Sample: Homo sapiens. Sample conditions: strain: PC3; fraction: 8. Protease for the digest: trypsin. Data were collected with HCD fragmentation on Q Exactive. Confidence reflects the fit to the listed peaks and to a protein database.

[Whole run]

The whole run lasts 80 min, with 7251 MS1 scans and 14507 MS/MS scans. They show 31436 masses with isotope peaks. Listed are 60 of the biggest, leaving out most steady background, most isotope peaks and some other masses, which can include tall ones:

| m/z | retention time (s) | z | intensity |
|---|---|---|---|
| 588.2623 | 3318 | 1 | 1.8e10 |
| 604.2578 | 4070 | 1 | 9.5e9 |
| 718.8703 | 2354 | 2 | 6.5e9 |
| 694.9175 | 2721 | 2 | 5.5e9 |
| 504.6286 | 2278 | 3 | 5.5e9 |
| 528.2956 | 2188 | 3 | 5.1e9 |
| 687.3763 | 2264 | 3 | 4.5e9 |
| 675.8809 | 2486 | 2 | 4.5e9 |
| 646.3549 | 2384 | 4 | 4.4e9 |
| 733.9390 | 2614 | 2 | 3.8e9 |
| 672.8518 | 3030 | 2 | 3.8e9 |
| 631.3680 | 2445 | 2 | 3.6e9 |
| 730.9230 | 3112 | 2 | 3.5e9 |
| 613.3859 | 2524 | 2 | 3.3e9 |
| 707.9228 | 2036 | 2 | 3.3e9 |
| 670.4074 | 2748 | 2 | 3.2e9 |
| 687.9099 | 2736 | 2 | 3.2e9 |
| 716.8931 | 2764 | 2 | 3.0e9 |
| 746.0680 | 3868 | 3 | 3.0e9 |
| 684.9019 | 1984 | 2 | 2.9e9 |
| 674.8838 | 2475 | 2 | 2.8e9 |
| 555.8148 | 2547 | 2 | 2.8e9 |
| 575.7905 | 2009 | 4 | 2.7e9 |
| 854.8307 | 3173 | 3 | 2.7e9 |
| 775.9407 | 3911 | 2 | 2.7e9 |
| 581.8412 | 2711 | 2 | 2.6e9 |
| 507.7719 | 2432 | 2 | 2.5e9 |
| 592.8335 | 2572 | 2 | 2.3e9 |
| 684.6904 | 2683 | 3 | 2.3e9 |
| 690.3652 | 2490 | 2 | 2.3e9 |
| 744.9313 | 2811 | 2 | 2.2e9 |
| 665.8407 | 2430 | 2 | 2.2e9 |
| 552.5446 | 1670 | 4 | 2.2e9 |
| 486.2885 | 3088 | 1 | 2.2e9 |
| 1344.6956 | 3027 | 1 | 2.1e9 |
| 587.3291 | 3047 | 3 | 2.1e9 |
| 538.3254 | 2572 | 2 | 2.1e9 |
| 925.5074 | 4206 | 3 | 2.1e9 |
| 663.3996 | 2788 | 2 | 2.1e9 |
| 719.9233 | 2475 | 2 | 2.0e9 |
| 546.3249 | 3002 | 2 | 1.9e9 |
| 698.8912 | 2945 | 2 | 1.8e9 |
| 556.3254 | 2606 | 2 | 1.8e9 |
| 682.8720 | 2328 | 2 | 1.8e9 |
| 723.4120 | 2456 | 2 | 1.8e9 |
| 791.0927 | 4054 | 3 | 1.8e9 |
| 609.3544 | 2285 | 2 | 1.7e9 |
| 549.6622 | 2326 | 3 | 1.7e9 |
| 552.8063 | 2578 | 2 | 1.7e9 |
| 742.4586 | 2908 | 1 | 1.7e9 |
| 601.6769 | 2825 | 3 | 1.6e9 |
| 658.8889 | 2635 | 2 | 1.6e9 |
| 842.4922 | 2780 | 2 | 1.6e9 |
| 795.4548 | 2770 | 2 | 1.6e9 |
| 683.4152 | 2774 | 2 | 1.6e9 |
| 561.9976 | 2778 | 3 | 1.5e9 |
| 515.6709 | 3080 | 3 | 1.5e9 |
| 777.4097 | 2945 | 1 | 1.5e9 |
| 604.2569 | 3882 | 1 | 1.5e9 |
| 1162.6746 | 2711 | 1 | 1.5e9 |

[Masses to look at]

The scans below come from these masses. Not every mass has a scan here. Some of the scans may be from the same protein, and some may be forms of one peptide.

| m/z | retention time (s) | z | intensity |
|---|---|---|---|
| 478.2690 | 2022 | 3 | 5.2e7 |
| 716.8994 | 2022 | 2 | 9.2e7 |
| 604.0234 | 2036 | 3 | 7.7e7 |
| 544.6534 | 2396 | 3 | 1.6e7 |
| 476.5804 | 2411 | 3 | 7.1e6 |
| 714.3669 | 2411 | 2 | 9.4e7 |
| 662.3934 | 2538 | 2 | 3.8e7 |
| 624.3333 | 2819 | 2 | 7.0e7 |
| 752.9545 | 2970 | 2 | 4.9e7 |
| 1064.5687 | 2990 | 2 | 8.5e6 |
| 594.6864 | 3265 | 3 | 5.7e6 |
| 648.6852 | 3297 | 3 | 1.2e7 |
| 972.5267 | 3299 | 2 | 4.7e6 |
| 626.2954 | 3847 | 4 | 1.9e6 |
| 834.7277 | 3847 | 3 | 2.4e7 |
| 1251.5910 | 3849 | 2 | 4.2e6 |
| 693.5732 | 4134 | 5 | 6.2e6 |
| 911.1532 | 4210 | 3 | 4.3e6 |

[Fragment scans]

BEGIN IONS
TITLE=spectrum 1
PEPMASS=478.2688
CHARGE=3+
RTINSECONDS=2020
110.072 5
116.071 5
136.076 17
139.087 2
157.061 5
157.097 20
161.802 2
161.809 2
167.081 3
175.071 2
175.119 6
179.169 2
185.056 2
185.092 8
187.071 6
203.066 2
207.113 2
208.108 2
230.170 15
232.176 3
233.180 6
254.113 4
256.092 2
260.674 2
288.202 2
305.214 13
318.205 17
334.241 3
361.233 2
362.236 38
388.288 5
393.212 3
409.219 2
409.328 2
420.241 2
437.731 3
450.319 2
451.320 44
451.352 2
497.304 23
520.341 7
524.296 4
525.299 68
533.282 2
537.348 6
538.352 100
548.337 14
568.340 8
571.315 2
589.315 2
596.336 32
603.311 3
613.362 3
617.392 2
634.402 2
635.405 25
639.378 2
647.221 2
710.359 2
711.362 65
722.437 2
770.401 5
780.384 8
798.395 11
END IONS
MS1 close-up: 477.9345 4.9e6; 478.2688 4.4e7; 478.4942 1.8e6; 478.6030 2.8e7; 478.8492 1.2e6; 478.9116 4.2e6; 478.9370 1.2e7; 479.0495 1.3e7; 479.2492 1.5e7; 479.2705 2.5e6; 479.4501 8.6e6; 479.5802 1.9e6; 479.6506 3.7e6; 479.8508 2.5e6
Peaks accounted for: 136.076 [immonium Y], 157.097 [int SP-CO], 167.081 [int SP-H2O], 175.071 [int DS-CO], 185.056 [int DS-H2O], 185.092 [int SP], 187.071 [int AD], 203.066 [int DS], 260.674 [y2-H2O^2], 305.214 [cleaved tag], 318.205 [y3^2], 334.241 [a1], 362.236 [b1], 451.320 [y1], 497.304 [a2], 520.341 [y2-H2O], 525.299 [b2], 538.352 [y2], 568.340 [a3], 596.336 [b3], 617.392 [y3-H2O], 635.405 [y3], 711.362 [b4], 722.437 [y4], 770.401 [a5], 780.384 [b5-H2O], 798.395 [b5]
Peptide: (tmtpro)-GYADSPSK(tmtpro)
How sure: 0.99

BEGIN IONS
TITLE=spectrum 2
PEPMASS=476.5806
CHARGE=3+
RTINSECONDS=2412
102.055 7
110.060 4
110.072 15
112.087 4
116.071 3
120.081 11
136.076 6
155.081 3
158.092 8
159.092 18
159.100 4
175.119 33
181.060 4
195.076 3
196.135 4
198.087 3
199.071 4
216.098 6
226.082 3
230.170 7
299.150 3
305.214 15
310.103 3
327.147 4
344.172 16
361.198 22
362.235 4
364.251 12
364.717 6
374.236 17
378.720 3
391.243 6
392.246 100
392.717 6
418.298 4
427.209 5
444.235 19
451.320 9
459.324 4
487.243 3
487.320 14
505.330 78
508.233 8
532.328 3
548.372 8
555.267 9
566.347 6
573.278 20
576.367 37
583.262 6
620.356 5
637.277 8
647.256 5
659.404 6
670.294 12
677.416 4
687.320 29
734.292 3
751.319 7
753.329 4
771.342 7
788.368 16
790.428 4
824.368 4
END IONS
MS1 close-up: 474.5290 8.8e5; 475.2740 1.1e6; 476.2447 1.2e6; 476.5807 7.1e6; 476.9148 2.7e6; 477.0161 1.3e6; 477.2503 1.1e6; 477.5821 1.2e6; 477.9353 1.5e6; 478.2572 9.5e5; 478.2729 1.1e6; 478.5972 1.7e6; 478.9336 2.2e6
Peaks accounted for: 102.055 [immonium E], 112.087 [immonium R-NH3], 158.092 [y1-NH3], 159.092 [immonium W], 175.119 [y1], 198.087 [int TN-H2O], 216.098 [int TN], 305.214 [cleaved tag], 344.172 [y2-NH3], 361.198 [y2], 364.251 [a1], 392.246 [b1], 444.235 [y3-CH4SO], 487.320 [b2-H2O], 505.330 [b2], 508.233 [y3], 548.372 [a3], 573.278 [y4-CH4SO], 576.367 [b3], 637.277 [y4], 659.404 [b4-H2O], 677.416 [b4], 687.320 [y5-CH4SO], 734.292 [y5-NH3], 751.319 [y5], 788.368 [y6-CH4SO]
Peptide: (tmtpro)-SLATNEM(ox)WR
How sure: 0.99

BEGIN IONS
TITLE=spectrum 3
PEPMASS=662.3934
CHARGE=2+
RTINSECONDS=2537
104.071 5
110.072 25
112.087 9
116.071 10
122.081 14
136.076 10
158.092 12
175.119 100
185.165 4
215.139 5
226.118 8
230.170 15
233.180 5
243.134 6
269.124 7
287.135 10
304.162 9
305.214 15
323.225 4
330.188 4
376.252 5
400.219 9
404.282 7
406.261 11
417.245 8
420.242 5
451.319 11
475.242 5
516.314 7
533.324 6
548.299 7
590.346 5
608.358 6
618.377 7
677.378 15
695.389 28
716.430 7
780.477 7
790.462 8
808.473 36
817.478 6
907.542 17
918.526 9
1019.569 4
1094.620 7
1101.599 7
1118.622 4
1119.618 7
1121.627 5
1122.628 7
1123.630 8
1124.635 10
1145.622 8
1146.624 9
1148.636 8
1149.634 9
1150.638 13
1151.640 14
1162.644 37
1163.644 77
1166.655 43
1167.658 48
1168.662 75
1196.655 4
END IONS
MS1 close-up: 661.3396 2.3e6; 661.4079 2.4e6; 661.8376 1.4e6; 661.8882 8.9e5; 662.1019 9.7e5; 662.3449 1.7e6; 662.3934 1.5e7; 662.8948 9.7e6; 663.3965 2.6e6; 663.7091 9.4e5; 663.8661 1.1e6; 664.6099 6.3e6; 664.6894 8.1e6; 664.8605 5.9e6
Peaks accounted for: 112.087 [immonium R-NH3], 158.092 [y1-NH3], 175.119 [y1], 287.135 [y2-NH3], 304.162 [y2], 305.214 [cleaved tag], 400.219 [y3-NH3], 406.261 [b1], 417.245 [y3], 516.314 [y4], 590.346 [b3-H2O], 608.358 [b3], 677.378 [b4-H2O], 695.389 [b4], 716.430 [y6], 780.477 [a5], 790.462 [b5-H2O], 808.473 [b5], 817.478 [y7], 907.542 [b6], 918.526 [y8]
Peptide: (tmtpro)-TTTSLVLER
How sure: 0.99

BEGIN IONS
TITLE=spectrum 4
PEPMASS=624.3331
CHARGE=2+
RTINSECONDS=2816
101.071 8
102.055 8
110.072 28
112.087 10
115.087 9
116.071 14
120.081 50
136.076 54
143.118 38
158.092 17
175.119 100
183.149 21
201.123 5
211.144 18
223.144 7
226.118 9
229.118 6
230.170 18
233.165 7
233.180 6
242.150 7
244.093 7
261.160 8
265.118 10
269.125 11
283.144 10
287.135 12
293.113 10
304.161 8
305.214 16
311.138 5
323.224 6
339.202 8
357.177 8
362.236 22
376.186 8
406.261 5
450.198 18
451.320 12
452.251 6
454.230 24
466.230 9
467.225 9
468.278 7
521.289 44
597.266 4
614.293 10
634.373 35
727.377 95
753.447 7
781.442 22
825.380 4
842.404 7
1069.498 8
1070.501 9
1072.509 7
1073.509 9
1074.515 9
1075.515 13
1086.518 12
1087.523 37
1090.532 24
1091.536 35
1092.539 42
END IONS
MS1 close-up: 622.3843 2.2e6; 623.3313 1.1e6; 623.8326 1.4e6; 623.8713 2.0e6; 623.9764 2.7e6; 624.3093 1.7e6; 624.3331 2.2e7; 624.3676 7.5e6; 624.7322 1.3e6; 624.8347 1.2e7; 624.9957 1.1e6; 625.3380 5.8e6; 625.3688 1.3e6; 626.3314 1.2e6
Peaks accounted for: 102.055 [immonium E], 112.087 [immonium R-NH3], 120.081 [immonium F], 136.076 [immonium Y], 158.092 [y1-NH3], 175.119 [y1], 201.123 [int DL-CO], 229.118 [int DL], 233.165 [int LF-CO], 261.160 [int LF], 265.118 [int YE-CO], 283.144 [int FY-CO], 287.135 [y2-NH3], 293.113 [int YE], 304.161 [y2], 305.214 [cleaved tag], 311.138 [int FY], 376.186 [int DLF], 406.261 [b1], 450.198 [y3-NH3], 467.225 [y3], 521.289 [b2], 597.266 [y4-NH3], 614.293 [y4], 634.373 [b3], 727.377 [y5], 753.447 [a4], 781.442 [b4], 825.380 [y6-NH3], 842.404 [y6]
Peptide: (tmtpro)-TDLFYER
How sure: 0.99

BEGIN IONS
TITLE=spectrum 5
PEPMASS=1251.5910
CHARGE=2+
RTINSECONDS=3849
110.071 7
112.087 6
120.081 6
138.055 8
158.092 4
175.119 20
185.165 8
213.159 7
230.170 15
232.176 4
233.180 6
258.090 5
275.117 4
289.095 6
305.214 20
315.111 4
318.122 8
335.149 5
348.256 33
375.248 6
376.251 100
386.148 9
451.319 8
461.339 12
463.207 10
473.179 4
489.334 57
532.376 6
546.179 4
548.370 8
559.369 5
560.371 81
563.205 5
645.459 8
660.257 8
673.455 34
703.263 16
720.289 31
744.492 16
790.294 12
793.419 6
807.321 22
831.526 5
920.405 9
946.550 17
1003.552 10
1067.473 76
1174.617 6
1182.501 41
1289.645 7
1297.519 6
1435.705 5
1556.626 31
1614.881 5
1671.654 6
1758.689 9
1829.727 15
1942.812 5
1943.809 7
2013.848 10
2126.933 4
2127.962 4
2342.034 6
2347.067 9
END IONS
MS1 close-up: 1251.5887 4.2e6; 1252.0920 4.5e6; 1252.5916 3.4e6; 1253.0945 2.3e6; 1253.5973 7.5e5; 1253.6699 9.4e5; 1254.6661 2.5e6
Peaks accounted for: 112.087 [immonium R-NH3], 120.081 [immonium F], 158.092 [y1-NH3], 175.119 [y1], 258.090 [int PC(cam)], 289.095 [int C(cam)GA], 305.214 [cleaved tag], 315.111 [int PC(cam)G], 318.122 [y2-NH3], 335.149 [y2], 348.256 [a1], 376.251 [b1], 386.148 [int PC(cam)GA], 461.339 [a2], 463.207 [y4], 489.334 [b2], 532.376 [a3], 546.179 [int PC(cam)GAC(cam)], 560.371 [b3], 645.459 [a4], 673.455 [b4], 703.263 [y6-NH3], 720.289 [y6], 744.492 [b5], 790.294 [y7-NH3], 807.321 [y7], 831.526 [b6], 920.405 [y8], 946.550 [b7], 1067.473 [y9], 1182.501 [y10], 1297.519 [y11], 1435.705 [b11], 1556.626 [y13], 1671.654 [y14], 1758.689 [y15], 1829.727 [y16], 1942.812 [y17], 1943.809 [y17 iso1], 2013.848 [y18], 2126.933 [y19]
Peptide: (tmtpro)-AIAIASDMQDDFISPC(cam)GAC(cam)R
How sure: 0.99

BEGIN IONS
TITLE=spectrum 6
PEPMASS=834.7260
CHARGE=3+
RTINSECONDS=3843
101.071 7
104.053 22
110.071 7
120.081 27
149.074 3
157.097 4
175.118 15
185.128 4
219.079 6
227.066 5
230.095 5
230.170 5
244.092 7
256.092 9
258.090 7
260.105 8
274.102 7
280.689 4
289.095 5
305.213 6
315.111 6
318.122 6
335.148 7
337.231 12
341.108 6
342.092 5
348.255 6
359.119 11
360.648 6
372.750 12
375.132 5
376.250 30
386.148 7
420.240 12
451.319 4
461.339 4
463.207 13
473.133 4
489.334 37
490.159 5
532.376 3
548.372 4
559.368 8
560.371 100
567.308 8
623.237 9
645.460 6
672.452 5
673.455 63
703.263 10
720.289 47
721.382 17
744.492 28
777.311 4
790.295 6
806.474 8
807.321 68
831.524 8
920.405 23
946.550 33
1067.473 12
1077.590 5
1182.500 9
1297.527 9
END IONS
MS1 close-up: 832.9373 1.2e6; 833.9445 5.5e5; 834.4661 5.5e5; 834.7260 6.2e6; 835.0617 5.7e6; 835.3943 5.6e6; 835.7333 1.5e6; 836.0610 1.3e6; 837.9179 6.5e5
The same neutral mass as scan 5, at another charge and at about the same time. The peaks in common include scan 5's y2, y4, y6, y7, y8, y9, y10 and y11.
Peaks accounted for: 101.071 [immonium Q], 104.053 [immonium M], 120.081 [immonium F], 175.118 [y1], 185.128 [int IA], 230.095 [int PC(cam)-CO], 244.092 [int QD], 256.092 [int ASD-H2O], 258.090 [int PC(cam)], 260.105 [int MQ], 274.102 [int ASD], 289.095 [int C(cam)GA], 305.213 [cleaved tag], 315.111 [int PC(cam)G], 318.122 [y2-NH3], 335.148 [y2], 348.255 [a1], 359.119 [int QDD], 360.648 [y6^2], 375.132 [int DMQ], 376.250 [b1], 386.148 [int PC(cam)GA], 461.339 [a2], 463.207 [y4], 489.334 [b2], 490.159 [int DMQD], 532.376 [a3], 560.371 [b3], 623.237 [y5], 645.460 [a4], 673.455 [b4], 703.263 [y6-NH3], 720.289 [y6], 744.492 [b5], 790.295 [y7-NH3], 807.321 [y7], 831.524 [b6], 920.405 [y8], 946.550 [b7], 1067.473 [y9], 1077.590 [b8], 1182.500 [y10], 1297.527 [y11]
Peptide: (tmtpro)-AIAIASDMQDDFISPC(cam)GAC(cam)R
How sure: 0.99

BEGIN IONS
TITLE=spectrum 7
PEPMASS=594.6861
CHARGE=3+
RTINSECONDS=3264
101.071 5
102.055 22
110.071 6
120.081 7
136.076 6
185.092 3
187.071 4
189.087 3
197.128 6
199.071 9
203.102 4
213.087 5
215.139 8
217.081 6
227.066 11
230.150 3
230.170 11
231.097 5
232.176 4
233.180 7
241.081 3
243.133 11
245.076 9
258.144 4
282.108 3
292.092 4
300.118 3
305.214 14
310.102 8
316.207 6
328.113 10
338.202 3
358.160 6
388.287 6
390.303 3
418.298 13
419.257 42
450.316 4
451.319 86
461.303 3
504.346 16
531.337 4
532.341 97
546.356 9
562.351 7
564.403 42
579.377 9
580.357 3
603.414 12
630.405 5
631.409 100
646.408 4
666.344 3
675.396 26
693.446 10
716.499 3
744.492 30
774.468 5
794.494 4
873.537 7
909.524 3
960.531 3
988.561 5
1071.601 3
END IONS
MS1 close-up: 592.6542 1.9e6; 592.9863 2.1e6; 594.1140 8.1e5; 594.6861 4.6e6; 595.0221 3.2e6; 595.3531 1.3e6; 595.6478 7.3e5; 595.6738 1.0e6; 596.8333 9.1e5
Peaks accounted for: 102.055 [immonium E], 189.087 [int DT-CO], 199.071 [int DT-H2O], 203.102 [int TE-CO], 213.087 [int TE-H2O], 215.139 [int IE-CO], 217.081 [int DT], 227.066 [int ED-H2O], 231.097 [int TE], 243.133 [int IE], 245.076 [int ED], 305.214 [cleaved tag], 358.160 [int IED], 419.257 [b1], 451.319 [y1], 504.346 [a2], 532.341 [b2], 564.403 [y2], 603.414 [a3], 631.409 [b3], 693.446 [y3], 716.499 [a4], 744.492 [b4], 794.494 [y4], 873.537 [b5], 909.524 [y5], 988.561 [b6], 1071.601 [b7-H2O]
Peptide: (tmtpro)-NLVIEDTELK(tmtpro)
How sure: 0.99

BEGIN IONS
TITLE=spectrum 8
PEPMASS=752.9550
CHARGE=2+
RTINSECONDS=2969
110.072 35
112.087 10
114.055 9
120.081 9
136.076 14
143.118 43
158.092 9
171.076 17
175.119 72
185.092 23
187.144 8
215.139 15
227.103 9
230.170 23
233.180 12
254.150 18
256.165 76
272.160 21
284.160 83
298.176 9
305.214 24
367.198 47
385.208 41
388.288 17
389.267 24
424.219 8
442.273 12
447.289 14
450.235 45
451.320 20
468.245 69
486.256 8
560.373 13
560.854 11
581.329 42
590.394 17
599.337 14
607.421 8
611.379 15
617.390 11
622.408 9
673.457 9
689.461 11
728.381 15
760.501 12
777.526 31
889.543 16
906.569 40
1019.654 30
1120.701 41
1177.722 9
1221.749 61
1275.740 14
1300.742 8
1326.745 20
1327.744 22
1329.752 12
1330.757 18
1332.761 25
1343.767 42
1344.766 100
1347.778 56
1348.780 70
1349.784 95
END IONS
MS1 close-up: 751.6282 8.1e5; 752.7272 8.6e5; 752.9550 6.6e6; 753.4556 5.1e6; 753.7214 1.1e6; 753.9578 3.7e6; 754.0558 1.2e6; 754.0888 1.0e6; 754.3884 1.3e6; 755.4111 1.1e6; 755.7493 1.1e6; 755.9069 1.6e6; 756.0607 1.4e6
Peaks accounted for: 112.087 [immonium R-NH3], 114.055 [b1], 158.092 [y1-NH3], 171.076 [b2], 175.119 [y1], 187.144 [int IT-CO], 215.139 [int IT], 254.150 [int GIT-H2O], 256.165 [a3], 272.160 [int GIT], 284.160 [b3], 305.214 [cleaved tag], 367.198 [b4-H2O], 385.208 [b4], 468.245 [b5-H2O], 486.256 [b5], 560.854 [y7^2], 581.329 [b6-H2O], 590.394 [y2-NH3], 599.337 [b6], 607.421 [y2], 611.379 [y8^2], 689.461 [y3-NH3], 728.381 [b7], 760.501 [y4-NH3], 777.526 [y4], 889.543 [y5-NH3], 906.569 [y5], 1019.654 [y6], 1120.701 [y7], 1221.749 [y8]
Peptide: (ac)-AGITTIEAVK(tmtpro)R
How sure: 0.99

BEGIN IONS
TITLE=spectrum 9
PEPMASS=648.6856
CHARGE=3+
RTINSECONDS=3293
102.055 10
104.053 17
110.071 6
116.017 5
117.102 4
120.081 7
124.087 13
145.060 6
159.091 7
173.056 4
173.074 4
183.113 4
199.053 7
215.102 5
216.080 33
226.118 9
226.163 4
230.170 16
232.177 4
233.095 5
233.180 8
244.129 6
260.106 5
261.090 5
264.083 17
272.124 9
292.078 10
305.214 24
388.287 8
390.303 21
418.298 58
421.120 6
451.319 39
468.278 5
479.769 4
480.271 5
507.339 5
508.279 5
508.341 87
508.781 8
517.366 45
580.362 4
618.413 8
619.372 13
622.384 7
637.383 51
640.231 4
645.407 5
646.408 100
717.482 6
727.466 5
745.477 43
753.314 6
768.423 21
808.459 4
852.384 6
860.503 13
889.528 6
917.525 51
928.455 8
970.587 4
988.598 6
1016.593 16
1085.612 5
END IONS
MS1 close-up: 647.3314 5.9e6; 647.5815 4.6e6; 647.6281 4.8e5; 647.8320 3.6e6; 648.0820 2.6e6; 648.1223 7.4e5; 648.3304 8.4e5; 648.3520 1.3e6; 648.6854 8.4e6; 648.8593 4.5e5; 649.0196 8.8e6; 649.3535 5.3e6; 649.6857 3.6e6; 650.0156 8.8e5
Peaks accounted for: 102.055 [immonium E], 104.053 [immonium M], 145.060 [int N(deam)G-CO], 173.056 [int N(deam)G], 215.102 [int VN(deam)], 226.163 [y1^2], 233.095 [int ME-CO], 260.106 [int VC(cam)], 261.090 [int ME], 264.083 [int C(cam)M-CO], 272.124 [int VN(deam)G], 292.078 [int C(cam)M], 305.214 [cleaved tag], 390.303 [a1], 418.298 [b1], 421.120 [int C(cam)ME], 451.319 [y1], 508.341 [y2], 517.366 [b2], 618.413 [a3], 619.372 [y3-H2O], 637.383 [y3], 646.408 [b3], 717.482 [a4], 727.466 [b4-H2O], 745.477 [b4], 768.423 [y4], 860.503 [b5], 889.528 [a6], 917.525 [b6], 928.455 [y5], 988.598 [a7], 1016.593 [b7]
Peptide: (tmtpro)-IVEVN(deam)GVC(cam)MEGK(tmtpro)
How sure: 0.99

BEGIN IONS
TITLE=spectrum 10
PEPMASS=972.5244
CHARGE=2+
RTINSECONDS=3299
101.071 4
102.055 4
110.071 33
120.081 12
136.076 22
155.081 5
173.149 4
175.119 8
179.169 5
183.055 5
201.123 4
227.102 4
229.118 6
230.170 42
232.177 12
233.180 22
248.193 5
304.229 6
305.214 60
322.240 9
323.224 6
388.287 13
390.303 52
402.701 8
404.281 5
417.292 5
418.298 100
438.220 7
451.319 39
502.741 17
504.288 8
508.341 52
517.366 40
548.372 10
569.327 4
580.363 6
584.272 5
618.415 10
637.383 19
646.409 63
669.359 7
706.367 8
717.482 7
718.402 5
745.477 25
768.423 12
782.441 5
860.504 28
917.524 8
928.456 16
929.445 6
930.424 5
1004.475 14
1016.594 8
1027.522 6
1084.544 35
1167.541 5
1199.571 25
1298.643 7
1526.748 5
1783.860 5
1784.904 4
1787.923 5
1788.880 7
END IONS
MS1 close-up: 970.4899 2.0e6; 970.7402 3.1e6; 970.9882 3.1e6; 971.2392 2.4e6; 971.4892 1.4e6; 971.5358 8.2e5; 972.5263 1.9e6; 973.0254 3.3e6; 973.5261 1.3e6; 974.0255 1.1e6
The same neutral mass as scan 9, at another charge and at about the same time. Shared peaks include scan 9's b5, b6, b7, y1, y2, y3, y4 and y5.
Peaks accounted for: 102.055 [immonium E], 201.123 [int VE-CO], 229.118 [int VE], 305.214 [cleaved tag], 390.303 [a1], 418.298 [b1], 451.319 [y1], 508.341 [y2], 517.366 [b2], 618.415 [a3], 637.383 [y3], 646.409 [b3], 717.482 [a4], 745.477 [b4], 768.423 [y4], 860.504 [b5], 917.524 [b6], 928.456 [y5], 1016.594 [b7], 1027.522 [y6], 1084.544 [y7], 1199.571 [y8], 1298.643 [y9], 1526.748 [y11]
Peptide: (tmtpro)-IVEVN(deam)GVC(cam)MEGK(tmtpro)
How sure: 0.99

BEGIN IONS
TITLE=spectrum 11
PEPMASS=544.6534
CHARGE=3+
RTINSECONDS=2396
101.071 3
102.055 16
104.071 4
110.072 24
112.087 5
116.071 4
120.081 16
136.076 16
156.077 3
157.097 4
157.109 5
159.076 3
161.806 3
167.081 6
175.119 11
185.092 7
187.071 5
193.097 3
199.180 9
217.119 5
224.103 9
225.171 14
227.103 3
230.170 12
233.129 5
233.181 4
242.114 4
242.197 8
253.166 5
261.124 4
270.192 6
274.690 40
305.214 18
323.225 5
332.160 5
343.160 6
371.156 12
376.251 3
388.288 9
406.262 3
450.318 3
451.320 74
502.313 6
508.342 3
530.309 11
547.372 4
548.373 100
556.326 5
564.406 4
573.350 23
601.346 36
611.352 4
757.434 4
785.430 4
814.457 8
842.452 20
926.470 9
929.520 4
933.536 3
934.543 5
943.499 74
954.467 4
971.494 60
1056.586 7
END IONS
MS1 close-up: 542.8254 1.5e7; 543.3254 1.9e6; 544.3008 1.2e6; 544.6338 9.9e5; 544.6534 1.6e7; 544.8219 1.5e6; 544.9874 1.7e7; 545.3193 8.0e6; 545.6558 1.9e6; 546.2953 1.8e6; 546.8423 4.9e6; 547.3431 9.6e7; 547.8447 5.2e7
Peaks accounted for: 102.055 [immonium E], 112.087 [immonium R-NH3], 136.076 [immonium Y], 157.097 [int PS-CO], 159.076 [int GE-CO], 167.081 [int PS-H2O], 175.119 [b3-H2O^2], 185.092 [int PS], 187.071 [int GE], 224.103 [int PSG-H2O], 233.129 [int PY-CO], 242.114 [int PSG], 242.197 [a2], 253.166 [b2-NH3], 261.124 [int PY], 270.192 [b2], 274.690 [y2^2], 305.214 [cleaved tag], 332.160 [int PYA], 371.156 [int PSGE], 451.320 [y1], 502.313 [a4], 530.309 [b4], 548.373 [y2], 573.350 [a5], 601.346 [b5], 757.434 [a7], 785.430 [b7], 814.457 [a8], 842.452 [b8], 943.499 [a9], 954.467 [b9-NH3], 971.494 [b9]
Peptide: RIPYAPSGEIPK(tmtpro)
How sure: 0.99

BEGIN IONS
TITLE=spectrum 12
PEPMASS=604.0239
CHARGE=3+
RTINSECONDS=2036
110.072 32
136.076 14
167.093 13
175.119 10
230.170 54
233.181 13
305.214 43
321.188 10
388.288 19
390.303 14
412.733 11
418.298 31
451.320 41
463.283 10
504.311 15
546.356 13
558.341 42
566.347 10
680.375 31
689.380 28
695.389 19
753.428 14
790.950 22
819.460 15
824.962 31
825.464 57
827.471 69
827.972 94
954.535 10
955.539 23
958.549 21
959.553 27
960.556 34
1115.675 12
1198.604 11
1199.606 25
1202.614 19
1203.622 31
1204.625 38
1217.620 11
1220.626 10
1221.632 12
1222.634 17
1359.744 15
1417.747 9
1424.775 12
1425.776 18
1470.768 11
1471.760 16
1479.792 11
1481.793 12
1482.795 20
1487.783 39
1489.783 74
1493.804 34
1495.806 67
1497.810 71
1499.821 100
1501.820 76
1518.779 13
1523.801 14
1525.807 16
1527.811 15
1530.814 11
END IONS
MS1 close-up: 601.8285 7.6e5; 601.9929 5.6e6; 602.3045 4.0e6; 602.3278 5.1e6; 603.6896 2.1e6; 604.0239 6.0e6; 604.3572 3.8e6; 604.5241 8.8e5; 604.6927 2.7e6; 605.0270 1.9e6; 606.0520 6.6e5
Peaks accounted for: none made
Peptide: unknown

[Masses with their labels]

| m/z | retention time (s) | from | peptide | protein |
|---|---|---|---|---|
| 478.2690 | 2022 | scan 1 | (tmtpro)-GYADSPSK(tmtpro) | CAP1 |
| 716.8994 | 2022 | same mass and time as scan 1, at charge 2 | (tmtpro)-GYADSPSK(tmtpro) | CAP1 |
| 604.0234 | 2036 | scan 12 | unlabelled | - |
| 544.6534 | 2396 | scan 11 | RIPYAPSGEIPK(tmtpro) | UGDH |
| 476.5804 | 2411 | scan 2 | (tmtpro)-SLATNEM(ox)WR | SSBP1 |
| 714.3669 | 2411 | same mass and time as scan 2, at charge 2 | (tmtpro)-SLATNEM(ox)WR | SSBP1 |
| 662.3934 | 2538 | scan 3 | (tmtpro)-TTTSLVLER | SSBP1 |
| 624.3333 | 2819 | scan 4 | (tmtpro)-TDLFYER | PHF5A |
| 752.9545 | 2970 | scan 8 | (ac)-AGITTIEAVK(tmtpro)R | TPM3 (or a close relative) |
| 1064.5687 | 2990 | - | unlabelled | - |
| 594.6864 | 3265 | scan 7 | (tmtpro)-NLVIEDTELK(tmtpro) | CAP1 |
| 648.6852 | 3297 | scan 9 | (tmtpro)-IVEVN(deam)GVC(cam)MEGK(tmtpro) | NHERF1 |
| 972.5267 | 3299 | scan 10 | (tmtpro)-IVEVN(deam)GVC(cam)MEGK(tmtpro) | NHERF1 |
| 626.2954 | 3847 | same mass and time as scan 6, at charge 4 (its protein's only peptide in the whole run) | (tmtpro)-AIAIASDMQDDFISPC(cam)GAC(cam)R | CDA (rests on one peptide) |
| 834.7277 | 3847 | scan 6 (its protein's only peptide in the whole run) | (tmtpro)-AIAIASDMQDDFISPC(cam)GAC(cam)R | CDA (rests on one peptide) |
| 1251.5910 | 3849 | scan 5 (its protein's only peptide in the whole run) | (tmtpro)-AIAIASDMQDDFISPC(cam)GAC(cam)R | CDA (rests on one peptide) |
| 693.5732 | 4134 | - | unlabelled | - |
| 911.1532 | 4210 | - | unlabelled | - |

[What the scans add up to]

- Scans 1 and 7: 2 peptides of Adenylyl cyclase-associated protein 1 (CAP1, Q01518). These scans cover residues 30-37 and 339-348 of its 475 residues.
- Scans 2 and 3: 2 peptides of Single-stranded DNA-binding protein, mitochondrial (SSBP1, Q04837). These scans cover residues 20-28 and 58-66 of its 148 residues.